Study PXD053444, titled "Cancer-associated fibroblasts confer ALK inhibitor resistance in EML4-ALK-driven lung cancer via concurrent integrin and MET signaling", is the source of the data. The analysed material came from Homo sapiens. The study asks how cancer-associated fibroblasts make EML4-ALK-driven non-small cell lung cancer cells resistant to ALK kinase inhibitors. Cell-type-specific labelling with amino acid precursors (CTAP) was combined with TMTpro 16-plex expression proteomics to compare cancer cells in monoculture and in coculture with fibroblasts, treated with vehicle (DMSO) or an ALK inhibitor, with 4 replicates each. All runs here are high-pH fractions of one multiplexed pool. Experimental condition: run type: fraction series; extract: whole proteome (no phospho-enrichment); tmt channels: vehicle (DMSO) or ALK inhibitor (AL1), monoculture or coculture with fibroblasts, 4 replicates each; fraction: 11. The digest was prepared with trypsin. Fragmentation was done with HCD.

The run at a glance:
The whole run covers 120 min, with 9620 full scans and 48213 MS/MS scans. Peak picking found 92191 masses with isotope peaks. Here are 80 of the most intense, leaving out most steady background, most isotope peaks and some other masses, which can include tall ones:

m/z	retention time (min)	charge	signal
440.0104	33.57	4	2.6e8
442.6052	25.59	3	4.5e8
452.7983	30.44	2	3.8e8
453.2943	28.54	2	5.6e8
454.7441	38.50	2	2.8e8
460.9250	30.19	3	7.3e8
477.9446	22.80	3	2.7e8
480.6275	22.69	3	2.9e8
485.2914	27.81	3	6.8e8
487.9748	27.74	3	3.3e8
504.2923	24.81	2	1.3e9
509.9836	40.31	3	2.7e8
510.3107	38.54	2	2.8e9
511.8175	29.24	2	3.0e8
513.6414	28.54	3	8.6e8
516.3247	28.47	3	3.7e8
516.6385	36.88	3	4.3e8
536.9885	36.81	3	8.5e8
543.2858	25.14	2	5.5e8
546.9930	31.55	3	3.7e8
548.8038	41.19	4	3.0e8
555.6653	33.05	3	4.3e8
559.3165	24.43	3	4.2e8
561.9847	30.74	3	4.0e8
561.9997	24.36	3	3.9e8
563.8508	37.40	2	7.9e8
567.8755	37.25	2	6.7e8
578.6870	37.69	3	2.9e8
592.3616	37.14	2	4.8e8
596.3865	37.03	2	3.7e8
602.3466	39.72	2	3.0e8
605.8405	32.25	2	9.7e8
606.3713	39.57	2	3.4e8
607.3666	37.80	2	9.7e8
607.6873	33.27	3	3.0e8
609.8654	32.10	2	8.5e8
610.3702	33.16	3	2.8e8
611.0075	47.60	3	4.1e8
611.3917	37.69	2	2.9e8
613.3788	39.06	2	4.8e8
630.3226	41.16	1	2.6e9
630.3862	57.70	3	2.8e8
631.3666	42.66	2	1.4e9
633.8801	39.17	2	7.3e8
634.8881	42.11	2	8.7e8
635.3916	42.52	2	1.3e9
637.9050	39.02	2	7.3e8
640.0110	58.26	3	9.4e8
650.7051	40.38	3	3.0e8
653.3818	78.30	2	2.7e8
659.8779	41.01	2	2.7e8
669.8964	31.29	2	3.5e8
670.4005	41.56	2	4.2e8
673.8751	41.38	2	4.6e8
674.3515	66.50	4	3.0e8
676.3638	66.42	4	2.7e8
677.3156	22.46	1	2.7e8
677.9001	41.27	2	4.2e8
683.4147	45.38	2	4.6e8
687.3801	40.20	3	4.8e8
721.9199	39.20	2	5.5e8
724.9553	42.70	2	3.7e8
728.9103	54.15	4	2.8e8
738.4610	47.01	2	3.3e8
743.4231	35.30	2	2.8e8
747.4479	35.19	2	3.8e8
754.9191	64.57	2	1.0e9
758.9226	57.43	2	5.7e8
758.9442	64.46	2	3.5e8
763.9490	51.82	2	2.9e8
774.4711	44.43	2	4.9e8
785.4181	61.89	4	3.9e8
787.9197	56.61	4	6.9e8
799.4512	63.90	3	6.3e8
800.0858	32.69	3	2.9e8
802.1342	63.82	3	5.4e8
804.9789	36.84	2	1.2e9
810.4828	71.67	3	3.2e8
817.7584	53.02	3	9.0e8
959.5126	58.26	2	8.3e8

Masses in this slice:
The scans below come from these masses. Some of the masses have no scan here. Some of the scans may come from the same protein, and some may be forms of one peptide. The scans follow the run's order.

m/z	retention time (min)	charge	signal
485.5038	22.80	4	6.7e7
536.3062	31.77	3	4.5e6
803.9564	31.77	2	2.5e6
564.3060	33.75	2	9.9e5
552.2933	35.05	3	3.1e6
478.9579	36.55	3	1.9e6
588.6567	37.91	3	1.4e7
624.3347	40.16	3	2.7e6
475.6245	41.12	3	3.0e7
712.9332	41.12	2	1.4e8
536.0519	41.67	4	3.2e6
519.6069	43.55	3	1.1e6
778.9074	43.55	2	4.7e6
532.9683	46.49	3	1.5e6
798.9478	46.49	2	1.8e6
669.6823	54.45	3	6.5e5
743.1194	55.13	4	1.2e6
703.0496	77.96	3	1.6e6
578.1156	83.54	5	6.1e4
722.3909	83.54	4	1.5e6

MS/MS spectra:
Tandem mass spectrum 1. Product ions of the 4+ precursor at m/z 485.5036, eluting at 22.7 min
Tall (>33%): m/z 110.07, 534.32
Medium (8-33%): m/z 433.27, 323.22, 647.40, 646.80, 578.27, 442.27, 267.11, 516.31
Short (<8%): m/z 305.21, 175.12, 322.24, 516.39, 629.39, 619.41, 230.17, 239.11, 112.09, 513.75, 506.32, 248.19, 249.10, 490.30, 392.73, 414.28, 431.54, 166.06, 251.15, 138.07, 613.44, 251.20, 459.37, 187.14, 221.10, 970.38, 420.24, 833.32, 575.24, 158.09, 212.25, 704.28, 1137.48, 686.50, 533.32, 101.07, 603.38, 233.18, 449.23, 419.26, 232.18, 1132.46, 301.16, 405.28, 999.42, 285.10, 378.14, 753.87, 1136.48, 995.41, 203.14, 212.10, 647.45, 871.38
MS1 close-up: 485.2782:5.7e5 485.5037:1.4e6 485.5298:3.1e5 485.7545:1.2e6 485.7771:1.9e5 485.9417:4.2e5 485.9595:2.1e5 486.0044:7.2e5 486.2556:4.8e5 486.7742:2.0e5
Best candidate: (tmtpro)-QTLHEGALEQEHSR
Est. probability: 0.40
Also possible: (tmtpro)-QTHLEGALEQEHSR (confidence 0.35); something unlisted (confidence 0.25)
Fragment matches, taking the likeliest candidate: y1 (175.12), y9++ (513.75), y10++ (578.27), y11++ (646.80), y11+++ (431.54), y13++ (753.87), b1 (433.27), b2 (534.32), b3 (647.40), b4++ (392.73), y1-NH3 (158.09), b2-H2O (516.31), b3-H2O (629.39), a1 (405.28), a2 (506.32), a3 (619.41), HE-CO internal (239.11), HE-H2O internal (249.10), LH internal (251.15), HE internal (267.11), Q immonium (101.07), H immonium (110.07), R-NH3 immonium (112.09), whole tag (305.21)

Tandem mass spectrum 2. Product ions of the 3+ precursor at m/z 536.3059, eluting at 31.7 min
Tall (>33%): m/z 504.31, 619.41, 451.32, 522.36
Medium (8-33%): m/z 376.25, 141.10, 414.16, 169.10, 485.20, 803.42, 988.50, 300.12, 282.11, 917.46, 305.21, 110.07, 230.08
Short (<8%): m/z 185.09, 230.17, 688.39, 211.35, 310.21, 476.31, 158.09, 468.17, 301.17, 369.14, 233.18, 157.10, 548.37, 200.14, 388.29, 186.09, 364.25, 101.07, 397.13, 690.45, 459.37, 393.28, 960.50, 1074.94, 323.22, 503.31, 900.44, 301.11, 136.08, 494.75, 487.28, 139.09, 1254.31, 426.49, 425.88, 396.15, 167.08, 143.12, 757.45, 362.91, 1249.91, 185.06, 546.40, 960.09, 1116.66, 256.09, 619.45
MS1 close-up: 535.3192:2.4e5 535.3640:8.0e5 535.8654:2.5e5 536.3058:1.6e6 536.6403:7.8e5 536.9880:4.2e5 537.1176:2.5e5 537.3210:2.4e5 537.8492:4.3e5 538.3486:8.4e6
Best candidate: (tmtpro)-AQPSDNAPAK(tmtpro)
Est. probability: 0.99
Also possible: none
Protein: Myc box-dependent-interacting protein 1 (BIN1, O00499)
Fragment matches: y1 (451.32), y2 (522.36), y3 (619.41), y3++ (310.21), y4 (690.45), b1 (376.25), b2 (504.31), b4 (688.39), b5 (803.42), b6 (917.46), b7 (988.50), b2-NH3 (487.28), b6-NH3 (900.44), a2 (476.31), a7 (960.50), AP-CO internal (141.10), PS-CO internal (157.10), NA-CO internal (158.09), PS-H2O internal (167.08), AP internal (169.10), PS internal (185.09), NA internal (186.09), DN internal (230.08), PSD-H2O internal (282.11), PSD internal (300.12), DNA internal (301.11), PSDN internal (414.16), PSDNA internal (485.20), Q immonium (101.07), whole tag (305.21)

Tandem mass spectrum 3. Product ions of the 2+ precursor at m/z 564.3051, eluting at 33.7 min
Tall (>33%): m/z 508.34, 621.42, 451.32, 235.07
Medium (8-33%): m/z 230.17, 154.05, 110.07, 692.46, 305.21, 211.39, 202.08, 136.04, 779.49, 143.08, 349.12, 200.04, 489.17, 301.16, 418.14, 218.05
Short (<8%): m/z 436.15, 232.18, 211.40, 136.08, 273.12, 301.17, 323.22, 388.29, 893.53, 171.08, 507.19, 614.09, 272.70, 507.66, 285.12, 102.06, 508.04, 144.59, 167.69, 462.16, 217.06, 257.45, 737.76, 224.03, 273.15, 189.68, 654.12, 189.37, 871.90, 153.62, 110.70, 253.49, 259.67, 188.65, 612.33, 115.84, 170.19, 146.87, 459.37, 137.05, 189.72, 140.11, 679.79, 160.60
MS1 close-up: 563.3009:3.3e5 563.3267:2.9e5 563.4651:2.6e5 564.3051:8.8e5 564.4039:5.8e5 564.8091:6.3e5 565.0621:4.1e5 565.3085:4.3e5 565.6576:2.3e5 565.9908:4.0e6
Best candidate: SM(ox)NSALGK(tmtpro)
Est. probability: 0.99
Also possible: none
Protein: Aminoacyl tRNA synthase complex-interacting multifunctional protein 2 (AIMP2, Q13155)
Fragment matches: y1 (451.32), y2 (508.34), y3 (621.42), y4 (692.46), y5 (779.49), y6 (893.53), b2 (235.07), b3 (349.12), b4 (436.15), b5 (507.19), b2-CH4SO (171.08), b2-H2O (217.06), b3-CH4SO (285.12), b4-H2O (418.14), b5-H2O (489.17), NS internal (202.08), NSA internal (273.12), whole tag (305.21)

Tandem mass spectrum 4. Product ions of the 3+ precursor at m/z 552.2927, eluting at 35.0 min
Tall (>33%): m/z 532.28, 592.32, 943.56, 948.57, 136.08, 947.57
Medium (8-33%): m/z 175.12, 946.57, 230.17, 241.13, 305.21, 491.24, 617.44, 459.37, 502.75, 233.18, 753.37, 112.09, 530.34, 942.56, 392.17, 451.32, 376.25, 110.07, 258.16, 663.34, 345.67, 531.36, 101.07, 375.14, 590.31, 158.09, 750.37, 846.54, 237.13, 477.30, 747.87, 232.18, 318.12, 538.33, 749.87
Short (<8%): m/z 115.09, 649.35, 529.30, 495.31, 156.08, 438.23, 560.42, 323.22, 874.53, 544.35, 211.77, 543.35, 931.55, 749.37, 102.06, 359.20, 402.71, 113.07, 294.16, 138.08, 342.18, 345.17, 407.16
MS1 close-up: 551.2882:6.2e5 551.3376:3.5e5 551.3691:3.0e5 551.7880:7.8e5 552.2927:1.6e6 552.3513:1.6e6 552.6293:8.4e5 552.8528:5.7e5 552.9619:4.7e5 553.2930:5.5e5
Best candidate: (tmtpro)-ATN(deam)GPRYVVGC(cam)R
Est. probability: 0.99
Also possible: none
Protein: 26S proteasome regulatory subunit 10B (PSMC6, P62333)
Fragment matches: y1 (175.12), y3 (392.17), y4 (491.24), y5 (590.31), y6 (753.37), y9++ (532.28), b1 (376.25), b2 (477.30), b3 (592.32), b4 (649.35), y1-NH3 (158.09), y2-NH3 (318.12), y3-NH3 (375.14), R-NH3 immonium (112.09), Y immonium (136.08), whole tag (305.21)

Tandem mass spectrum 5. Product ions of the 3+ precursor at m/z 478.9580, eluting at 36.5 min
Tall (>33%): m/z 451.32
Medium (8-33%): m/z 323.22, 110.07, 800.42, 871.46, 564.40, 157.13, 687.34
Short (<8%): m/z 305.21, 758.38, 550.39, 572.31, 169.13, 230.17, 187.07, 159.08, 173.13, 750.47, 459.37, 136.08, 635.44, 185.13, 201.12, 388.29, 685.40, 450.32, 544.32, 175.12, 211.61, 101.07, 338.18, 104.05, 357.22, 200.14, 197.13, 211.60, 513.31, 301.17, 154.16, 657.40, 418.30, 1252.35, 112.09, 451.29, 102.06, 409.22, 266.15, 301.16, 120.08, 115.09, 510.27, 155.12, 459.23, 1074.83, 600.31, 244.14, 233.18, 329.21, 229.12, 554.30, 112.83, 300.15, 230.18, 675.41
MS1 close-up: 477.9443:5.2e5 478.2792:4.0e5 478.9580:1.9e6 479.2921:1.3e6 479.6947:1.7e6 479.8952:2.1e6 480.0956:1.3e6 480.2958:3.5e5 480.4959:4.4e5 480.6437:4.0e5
Best candidate: ISRQSIDALK(tmtpro)
Est. probability: 0.99
Also possible: none
Protein: Eukaryotic translation initiation factor 5B (EIF5B, O60841)
Fragment matches: y1 (451.32), y2 (564.40), y3 (635.44), y4 (750.47), b2 (201.12), b3 (357.22), b5 (572.31), b6 (685.40), b7 (800.42), b8 (871.46), b5-H2O (554.30), a2 (173.13), a5 (544.32), a6 (657.40), AL-CO internal (157.13), DA-CO internal (159.08), AL internal (185.13), DA internal (187.07), ID internal (229.12), SR internal (244.14), IDA internal (300.15), SRQS internal (459.23), Q immonium (101.07), R-NH3 immonium (112.09), whole tag (305.21)

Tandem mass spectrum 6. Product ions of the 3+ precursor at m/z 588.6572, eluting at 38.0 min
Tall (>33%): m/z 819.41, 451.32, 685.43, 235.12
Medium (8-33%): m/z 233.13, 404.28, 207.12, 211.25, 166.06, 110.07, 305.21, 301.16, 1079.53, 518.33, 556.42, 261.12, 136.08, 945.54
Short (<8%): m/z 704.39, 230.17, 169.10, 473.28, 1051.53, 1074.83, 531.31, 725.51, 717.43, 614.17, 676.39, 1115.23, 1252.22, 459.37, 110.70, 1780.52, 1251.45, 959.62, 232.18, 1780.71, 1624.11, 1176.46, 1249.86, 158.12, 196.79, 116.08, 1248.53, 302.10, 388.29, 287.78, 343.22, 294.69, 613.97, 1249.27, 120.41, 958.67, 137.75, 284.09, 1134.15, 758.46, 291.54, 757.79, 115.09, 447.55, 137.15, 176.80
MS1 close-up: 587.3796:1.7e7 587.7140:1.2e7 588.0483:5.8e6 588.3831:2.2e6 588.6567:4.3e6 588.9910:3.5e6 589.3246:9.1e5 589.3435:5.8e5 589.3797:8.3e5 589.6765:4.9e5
Best candidate: (tmtpro)-VNGEDPYPHK(tmtpro)
Est. probability: 0.99
Also possible: none
Protein: Lysine--tRNA ligase (KARS1, Q15046)
Fragment matches: y1 (451.32), y2++ (294.69), y3 (685.43), y3++ (343.22), y5 (945.54), y5++ (473.28), b1 (404.28), b2 (518.33), b4 (704.39), b5 (819.41), b7 (1079.53), a4 (676.39), a7 (1051.53), PH-CO internal (207.12), PY-CO internal (233.13), PH internal (235.12), PY internal (261.12), GED-H2O internal (284.09), GED internal (302.10), H immonium (110.07), Y immonium (136.08), whole tag (305.21)

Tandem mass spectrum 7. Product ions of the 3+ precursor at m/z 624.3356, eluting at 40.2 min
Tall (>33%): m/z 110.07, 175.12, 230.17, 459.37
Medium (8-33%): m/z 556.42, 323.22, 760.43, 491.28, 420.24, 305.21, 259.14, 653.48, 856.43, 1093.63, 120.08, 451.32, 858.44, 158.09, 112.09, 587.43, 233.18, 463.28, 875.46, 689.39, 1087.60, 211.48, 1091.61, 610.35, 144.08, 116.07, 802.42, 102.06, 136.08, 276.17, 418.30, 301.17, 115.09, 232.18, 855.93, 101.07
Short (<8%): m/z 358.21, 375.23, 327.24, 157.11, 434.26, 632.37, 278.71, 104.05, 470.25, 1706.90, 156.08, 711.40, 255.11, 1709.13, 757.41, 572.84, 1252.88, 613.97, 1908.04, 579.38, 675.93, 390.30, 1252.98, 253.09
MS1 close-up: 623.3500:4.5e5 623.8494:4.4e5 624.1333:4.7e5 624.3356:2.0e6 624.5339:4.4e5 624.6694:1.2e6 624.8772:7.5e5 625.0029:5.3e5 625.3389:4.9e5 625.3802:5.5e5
Best candidate: (tmtpro)-SAFTERDAGSGLVTR
Est. probability: 0.99
Also possible: none
Protein: Chitobiosyldiphosphodolichol beta-mannosyltransferase (ALG1, Q9BT22)
Fragment matches: y1 (175.12), y2 (276.17), y3 (375.23), y6 (632.37), y7 (689.39), y8 (760.43), y9 (875.46), y13+++ (470.25), b2 (463.28), b3 (610.35), b4 (711.40), y1-H2O (157.11), y1-NH3 (158.09), y2-NH3 (259.14), y3-NH3 (358.21), E immonium (102.06), R-NH3 immonium (112.09), F immonium (120.08), whole tag (305.21)

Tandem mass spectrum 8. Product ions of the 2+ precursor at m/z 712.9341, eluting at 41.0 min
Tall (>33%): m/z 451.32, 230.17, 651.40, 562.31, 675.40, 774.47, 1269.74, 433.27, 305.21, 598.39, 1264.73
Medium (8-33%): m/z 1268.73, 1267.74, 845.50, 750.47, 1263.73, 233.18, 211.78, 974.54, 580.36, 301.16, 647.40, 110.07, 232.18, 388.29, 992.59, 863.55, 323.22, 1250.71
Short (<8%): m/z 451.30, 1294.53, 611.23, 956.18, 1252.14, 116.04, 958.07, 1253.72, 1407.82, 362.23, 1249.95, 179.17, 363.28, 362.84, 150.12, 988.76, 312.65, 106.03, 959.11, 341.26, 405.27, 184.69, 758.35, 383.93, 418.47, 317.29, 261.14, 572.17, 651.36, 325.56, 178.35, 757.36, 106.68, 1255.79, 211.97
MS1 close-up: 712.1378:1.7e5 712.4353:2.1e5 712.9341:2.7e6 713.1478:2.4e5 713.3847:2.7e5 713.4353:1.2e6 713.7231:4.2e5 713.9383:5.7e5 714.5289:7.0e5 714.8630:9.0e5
Best candidate: (tmtpro)-QEIVAEK(tmtpro)
Est. probability: 0.99
Also possible: none
Protein: Coronin-1C (CORO1C, Q9ULV4)
Fragment matches: y1 (451.32), y2 (580.36), y3 (651.40), y4 (750.47), y5 (863.55), y6 (992.59), b1 (433.27), b2 (562.31), b3 (675.40), b4 (774.47), b5 (845.50), b6 (974.54), a1 (405.27), a3 (647.40), whole tag (305.21)

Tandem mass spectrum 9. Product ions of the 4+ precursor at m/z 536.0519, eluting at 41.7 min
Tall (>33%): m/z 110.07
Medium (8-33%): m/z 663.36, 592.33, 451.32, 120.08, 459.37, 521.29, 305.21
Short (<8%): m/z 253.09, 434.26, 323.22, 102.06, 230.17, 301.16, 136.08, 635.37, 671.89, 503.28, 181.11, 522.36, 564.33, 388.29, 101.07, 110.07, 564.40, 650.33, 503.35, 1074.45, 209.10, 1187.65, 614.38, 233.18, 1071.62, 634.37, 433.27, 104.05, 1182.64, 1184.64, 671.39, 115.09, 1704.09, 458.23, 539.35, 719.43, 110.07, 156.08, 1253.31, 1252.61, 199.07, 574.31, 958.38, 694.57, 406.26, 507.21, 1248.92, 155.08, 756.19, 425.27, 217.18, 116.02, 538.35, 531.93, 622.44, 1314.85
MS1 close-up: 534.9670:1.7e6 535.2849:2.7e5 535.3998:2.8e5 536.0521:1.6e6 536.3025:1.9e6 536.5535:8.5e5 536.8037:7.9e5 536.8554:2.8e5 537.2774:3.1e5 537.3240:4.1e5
Best candidate: (tmtpro)-ESAAHDYTLRELK(tmtpro)
Est. probability: 0.99
Also possible: none
Protein: Tyrosine-protein phosphatase non-receptor type 11 (PTPN11, Q06124)
Fragment matches: y1 (451.32), y2 (564.40), y4++ (425.27), y8++ (671.39), b1 (434.26), b2 (521.29), b3 (592.33), b4 (663.36), b6++ (458.23), b2-H2O (503.28), b3-H2O (574.31), a1 (406.26), a3 (564.33), a4 (635.37), AH-CO internal (181.11), AH internal (209.10), HD internal (253.09), E immonium (102.06), H immonium (110.07), Y immonium (136.08), whole tag (305.21)

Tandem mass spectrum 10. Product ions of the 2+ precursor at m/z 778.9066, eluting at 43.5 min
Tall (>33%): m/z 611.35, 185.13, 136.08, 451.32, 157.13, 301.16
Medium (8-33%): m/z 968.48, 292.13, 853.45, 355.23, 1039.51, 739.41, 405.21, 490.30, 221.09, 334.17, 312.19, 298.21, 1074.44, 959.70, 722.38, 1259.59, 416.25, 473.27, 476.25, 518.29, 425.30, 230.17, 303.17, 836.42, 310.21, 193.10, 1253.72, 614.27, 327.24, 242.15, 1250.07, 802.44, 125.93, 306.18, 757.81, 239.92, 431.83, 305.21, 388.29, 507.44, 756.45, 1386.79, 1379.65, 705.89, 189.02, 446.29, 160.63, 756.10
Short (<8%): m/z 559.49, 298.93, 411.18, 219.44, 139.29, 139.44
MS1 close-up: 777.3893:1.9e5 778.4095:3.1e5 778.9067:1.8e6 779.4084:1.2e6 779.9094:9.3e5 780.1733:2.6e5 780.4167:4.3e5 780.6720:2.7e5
Best candidate: ALLGYADNQC(cam)K(tmtpro)
Est. probability: 0.99
Also possible: none
Protein: Glyoxalase domain-containing protein 4 (GLOD4, Q9HC38)
Fragment matches: y1 (451.32), y2 (611.35), y3 (739.41), y4 (853.45), y5 (968.48), y6 (1039.51), y8 (1259.59), b2 (185.13), b3 (298.21), b4 (355.23), b5 (518.29), y3-NH3 (722.38), y4-NH3 (836.42), a2 (157.13), a4 (327.24), a5 (490.30), GY-CO internal (193.10), GY internal (221.09), GYA internal (292.13), LGY internal (334.17), LGYA internal (405.21), Y immonium (136.08), whole tag (305.21)

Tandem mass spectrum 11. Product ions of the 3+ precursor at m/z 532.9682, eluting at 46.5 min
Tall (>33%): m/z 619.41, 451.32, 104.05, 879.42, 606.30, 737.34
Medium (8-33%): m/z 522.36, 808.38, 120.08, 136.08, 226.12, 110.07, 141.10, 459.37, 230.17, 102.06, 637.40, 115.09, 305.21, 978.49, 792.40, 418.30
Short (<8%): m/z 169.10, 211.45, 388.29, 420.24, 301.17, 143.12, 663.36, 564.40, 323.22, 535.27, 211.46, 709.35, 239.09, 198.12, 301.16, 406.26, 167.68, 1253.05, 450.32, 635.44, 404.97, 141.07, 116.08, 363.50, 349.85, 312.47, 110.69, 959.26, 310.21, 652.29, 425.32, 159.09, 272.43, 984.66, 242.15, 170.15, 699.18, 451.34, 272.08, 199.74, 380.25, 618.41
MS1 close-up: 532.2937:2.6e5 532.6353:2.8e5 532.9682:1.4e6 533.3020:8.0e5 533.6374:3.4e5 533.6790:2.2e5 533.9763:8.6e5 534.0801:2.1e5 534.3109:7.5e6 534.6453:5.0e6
Best candidate: (tmtpro)-DDAMAAVPAK(tmtpro)
Est. probability: 0.99
Also possible: none
Protein: Protein diaphanous homolog 1 (DIAPH1, O60610)
Fragment matches: y1 (451.32), y2 (522.36), y3 (619.41), y3++ (310.21), b1 (420.24), b2 (535.27), b3 (606.30), b4 (737.34), b5 (808.38), b6 (879.42), b7 (978.49), a4 (709.35), PA-CO internal (141.10), PA internal (169.10), AAV internal (242.15), M immonium (104.05), whole tag (305.21)

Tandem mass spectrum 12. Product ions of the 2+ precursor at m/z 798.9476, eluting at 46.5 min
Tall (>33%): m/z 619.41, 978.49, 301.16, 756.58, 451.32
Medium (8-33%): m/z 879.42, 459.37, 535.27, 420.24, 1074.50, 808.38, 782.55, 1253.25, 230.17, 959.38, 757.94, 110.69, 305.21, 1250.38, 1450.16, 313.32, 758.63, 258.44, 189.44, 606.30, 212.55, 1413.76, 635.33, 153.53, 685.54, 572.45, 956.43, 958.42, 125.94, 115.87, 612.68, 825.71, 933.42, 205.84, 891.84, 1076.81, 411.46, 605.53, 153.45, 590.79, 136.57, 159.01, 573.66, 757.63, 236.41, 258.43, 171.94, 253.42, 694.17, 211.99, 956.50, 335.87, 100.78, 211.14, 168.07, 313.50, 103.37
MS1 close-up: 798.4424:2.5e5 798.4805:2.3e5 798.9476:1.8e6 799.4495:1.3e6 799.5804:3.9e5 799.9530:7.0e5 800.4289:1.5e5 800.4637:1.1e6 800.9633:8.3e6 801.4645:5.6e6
The same neutral mass as scan 11, at another charge and at about the same time. Shared peaks include scan 11's b1, b2, b3, b5, b6, b7, y1 and y3.
Best candidate: (tmtpro)-DDAMAAVPAK(tmtpro)
Est. probability: 0.99
Also possible: none
Protein: Protein diaphanous homolog 1 (DIAPH1, O60610)
Fragment matches: y1 (451.32), y3 (619.41), b1 (420.24), b2 (535.27), b3 (606.30), b5 (808.38), b6 (879.42), b7 (978.49), whole tag (305.21)

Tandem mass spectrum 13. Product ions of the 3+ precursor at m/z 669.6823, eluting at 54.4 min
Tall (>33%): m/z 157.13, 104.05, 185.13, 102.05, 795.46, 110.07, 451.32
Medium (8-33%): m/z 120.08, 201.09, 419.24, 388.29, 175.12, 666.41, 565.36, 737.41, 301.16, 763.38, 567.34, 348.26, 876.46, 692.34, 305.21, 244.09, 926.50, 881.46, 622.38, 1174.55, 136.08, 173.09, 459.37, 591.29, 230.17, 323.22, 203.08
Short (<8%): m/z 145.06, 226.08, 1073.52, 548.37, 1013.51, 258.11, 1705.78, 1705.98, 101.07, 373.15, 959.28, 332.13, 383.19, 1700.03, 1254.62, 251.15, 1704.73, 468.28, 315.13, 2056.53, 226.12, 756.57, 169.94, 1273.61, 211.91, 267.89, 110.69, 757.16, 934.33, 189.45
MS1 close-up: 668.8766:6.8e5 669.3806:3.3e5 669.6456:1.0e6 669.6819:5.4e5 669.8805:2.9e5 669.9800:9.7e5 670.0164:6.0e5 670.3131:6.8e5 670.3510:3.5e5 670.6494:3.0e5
Best candidate: (tmtpro)-YVVEMAEGSN(deam)GNK(tmtpro)
Est. probability: 0.90
Also possible: none
Protein: Fibronectin type-III domain-containing protein 3A (FNDC3A, Q9Y2H6)
Fragment matches: y1 (451.32), y2 (565.36), y3 (622.38), y4 (737.41), y6 (881.46), b1 (468.28), b2 (567.34), b3 (666.41), b4 (795.46), b5 (926.50), AEG internal (258.11), EMA internal (332.13), E immonium (102.05), M immonium (104.05), Y immonium (136.08), whole tag (305.21)

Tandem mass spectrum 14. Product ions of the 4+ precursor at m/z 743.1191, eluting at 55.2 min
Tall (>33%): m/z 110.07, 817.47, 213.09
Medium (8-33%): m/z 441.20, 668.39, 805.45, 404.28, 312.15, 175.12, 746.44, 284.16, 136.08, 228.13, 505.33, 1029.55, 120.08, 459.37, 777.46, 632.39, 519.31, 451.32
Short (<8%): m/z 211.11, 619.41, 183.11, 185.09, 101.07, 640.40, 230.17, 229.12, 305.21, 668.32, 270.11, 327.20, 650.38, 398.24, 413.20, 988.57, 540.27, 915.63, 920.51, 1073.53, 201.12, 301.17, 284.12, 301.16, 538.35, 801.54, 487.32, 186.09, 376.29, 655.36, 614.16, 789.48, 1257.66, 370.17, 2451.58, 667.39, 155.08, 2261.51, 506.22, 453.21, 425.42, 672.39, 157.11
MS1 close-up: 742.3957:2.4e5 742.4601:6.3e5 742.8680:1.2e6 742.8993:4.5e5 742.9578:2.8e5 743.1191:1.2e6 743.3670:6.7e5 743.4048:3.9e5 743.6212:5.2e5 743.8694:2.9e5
Best candidate: (tmtpro)-VTYHPDGPEGQAYDVDFTPPFRR via the M+1 peak
Est. probability: 0.90
Also possible: none
Protein: Lysine--tRNA ligase (KARS1, Q15046)
Fragment matches: y1 (175.12), y5 (672.39), y7 (920.51), b1 (404.28), b2 (505.33), b3 (668.39), b4 (805.45), y1-H2O (157.11), y5-NH3 (655.36), b2-H2O (487.32), b3-H2O (650.38), a1 (376.29), a3 (640.40), a4 (777.46), PDG internal (270.11), GPE internal (284.12), Q immonium (101.07), H immonium (110.07), F immonium (120.08), Y immonium (136.08), whole tag (305.21)

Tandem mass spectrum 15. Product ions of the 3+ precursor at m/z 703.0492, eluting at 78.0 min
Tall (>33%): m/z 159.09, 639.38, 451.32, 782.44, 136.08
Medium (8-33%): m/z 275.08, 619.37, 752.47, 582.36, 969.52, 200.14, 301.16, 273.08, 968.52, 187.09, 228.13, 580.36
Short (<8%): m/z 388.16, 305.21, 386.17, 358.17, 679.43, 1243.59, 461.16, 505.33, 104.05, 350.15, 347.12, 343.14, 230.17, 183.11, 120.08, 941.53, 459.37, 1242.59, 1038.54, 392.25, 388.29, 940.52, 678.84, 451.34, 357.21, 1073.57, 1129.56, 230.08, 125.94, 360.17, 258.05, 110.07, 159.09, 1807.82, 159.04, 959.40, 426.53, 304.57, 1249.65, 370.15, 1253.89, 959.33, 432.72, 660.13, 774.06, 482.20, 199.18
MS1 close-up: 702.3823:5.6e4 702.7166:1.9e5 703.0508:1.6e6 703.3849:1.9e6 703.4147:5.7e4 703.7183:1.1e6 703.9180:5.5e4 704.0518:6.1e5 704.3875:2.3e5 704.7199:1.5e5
Best candidate: (tmtpro)-SLNYWC(cam)NLLGMK(tmtpro)
Est. probability: 0.99
Also possible: none
Protein: Glyoxalase domain-containing protein 4 (GLOD4, Q9HC38)
Fragment matches: y1 (451.32), y2 (582.36), y3 (639.38), y4 (752.47), b1 (392.25), b2 (505.33), b3 (619.37), b4 (782.44), b5 (968.52), b7 (1242.59), a5 (940.52), LN-CO internal (200.14), LN internal (228.13), C(cam)N internal (275.08), WC(cam) internal (347.12), YW internal (350.15), C(cam)NL internal (388.16), WC(cam)N internal (461.16), M immonium (104.05), Y immonium (136.08), W immonium (159.09), whole tag (305.21), b7 M+1 (1243.59)

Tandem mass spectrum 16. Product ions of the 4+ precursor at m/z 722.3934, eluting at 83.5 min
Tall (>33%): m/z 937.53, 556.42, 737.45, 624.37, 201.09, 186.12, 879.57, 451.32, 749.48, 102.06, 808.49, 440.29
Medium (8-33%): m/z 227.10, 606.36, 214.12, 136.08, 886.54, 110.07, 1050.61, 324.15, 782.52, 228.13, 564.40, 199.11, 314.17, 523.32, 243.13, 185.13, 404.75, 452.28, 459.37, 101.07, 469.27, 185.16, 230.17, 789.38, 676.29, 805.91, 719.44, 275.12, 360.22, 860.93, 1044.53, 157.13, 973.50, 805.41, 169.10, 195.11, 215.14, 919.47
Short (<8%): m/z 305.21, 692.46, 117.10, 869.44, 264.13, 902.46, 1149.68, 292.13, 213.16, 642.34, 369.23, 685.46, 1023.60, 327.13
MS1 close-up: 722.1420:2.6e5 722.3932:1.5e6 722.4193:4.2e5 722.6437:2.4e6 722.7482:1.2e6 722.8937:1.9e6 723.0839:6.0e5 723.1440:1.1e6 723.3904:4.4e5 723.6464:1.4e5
Best candidate: (tmtpro)-FATLAELVQYYMEHHGQLK(tmtpro)
Est. probability: 0.99
Also possible: none
Protein: Tyrosine-protein phosphatase non-receptor type 11 (PTPN11, Q06124)
Fragment matches: y1 (451.32), y2 (564.40), y3 (692.46), y4 (749.48), y5 (886.54), y6 (1023.60), y8++ (642.34), y10++ (805.41), y11++ (869.44), b1 (452.28), b2 (523.32), b3 (624.37), b4 (737.45), b5 (808.49), b6 (937.53), b7 (1050.61), b8 (1149.68), y11-NH3++ (860.93), b3-H2O (606.36), b4-H2O (719.44), LA-CO internal (157.13), LA internal (185.13), LV-CO internal (185.16), AE internal (201.09), LV internal (213.16), TL internal (215.14), VQ internal (228.13), EL internal (243.13), QY-CO internal (264.13), HH internal (275.12), QY internal (292.13), LAE internal (314.17), YY internal (327.13), Q immonium (101.07), E immonium (102.06), H immonium (110.07), Y immonium (136.08), whole tag (305.21), y10++ M+1 (805.91)

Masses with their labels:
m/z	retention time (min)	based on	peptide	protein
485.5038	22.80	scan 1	(tmtpro)-QTLHEGALEQEHSR (only a guess)	-
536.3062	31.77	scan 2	(tmtpro)-AQPSDNAPAK(tmtpro)	BIN1
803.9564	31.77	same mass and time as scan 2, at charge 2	(tmtpro)-AQPSDNAPAK(tmtpro)	BIN1
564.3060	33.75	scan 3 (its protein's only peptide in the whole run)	SM(ox)NSALGK(tmtpro)	AIMP2 (rests on one peptide)
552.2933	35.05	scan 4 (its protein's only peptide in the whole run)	(tmtpro)-ATN(deam)GPRYVVGC(cam)R	PSMC6 (rests on one peptide)
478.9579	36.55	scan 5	ISRQSIDALK(tmtpro)	EIF5B
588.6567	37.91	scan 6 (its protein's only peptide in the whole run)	(tmtpro)-VNGEDPYPHK(tmtpro)	KARS1 (rests on one peptide)
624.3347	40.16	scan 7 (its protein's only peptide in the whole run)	(tmtpro)-SAFTERDAGSGLVTR	ALG1 (rests on one peptide)
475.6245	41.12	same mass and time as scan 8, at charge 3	(tmtpro)-QEIVAEK(tmtpro)	CORO1C
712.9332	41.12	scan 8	(tmtpro)-QEIVAEK(tmtpro)	CORO1C
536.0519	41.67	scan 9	(tmtpro)-ESAAHDYTLRELK(tmtpro)	PTPN11
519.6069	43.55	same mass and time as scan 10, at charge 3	ALLGYADNQC(cam)K(tmtpro)	GLOD4
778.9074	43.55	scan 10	ALLGYADNQC(cam)K(tmtpro)	GLOD4
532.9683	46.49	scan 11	(tmtpro)-DDAMAAVPAK(tmtpro)	DIAPH1
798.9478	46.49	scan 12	(tmtpro)-DDAMAAVPAK(tmtpro)	DIAPH1
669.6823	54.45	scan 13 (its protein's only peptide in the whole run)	(tmtpro)-YVVEMAEGSN(deam)GNK(tmtpro)	FNDC3A (rests on one peptide)
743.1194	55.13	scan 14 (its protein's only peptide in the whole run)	(tmtpro)-VTYHPDGPEGQAYDVDFTPPFRR via the M+1 peak	KARS1 (rests on one peptide)
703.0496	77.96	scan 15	(tmtpro)-SLNYWC(cam)NLLGMK(tmtpro)	GLOD4
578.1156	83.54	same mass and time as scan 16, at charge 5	(tmtpro)-FATLAELVQYYMEHHGQLK(tmtpro)	PTPN11
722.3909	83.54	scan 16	(tmtpro)-FATLAELVQYYMEHHGQLK(tmtpro)	PTPN11

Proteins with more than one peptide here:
- Scans 6 and 14: 2 peptides of Lysine--tRNA ligase (KARS1, Q15046). These scans cover residues 89-98 and 371-393 of its 597 residues.
- Scans 9 and 16: 2 peptides of Tyrosine-protein phosphatase non-receptor type 11 (PTPN11, Q06124). These scans cover residues 71-89 and 390-402 of its 593 residues.
- Scans 10 and 15: 2 peptides of Glyoxalase domain-containing protein 4 (GLOD4, Q9HC38). These scans cover residues 166-177 and 188-198 of its 313 residues.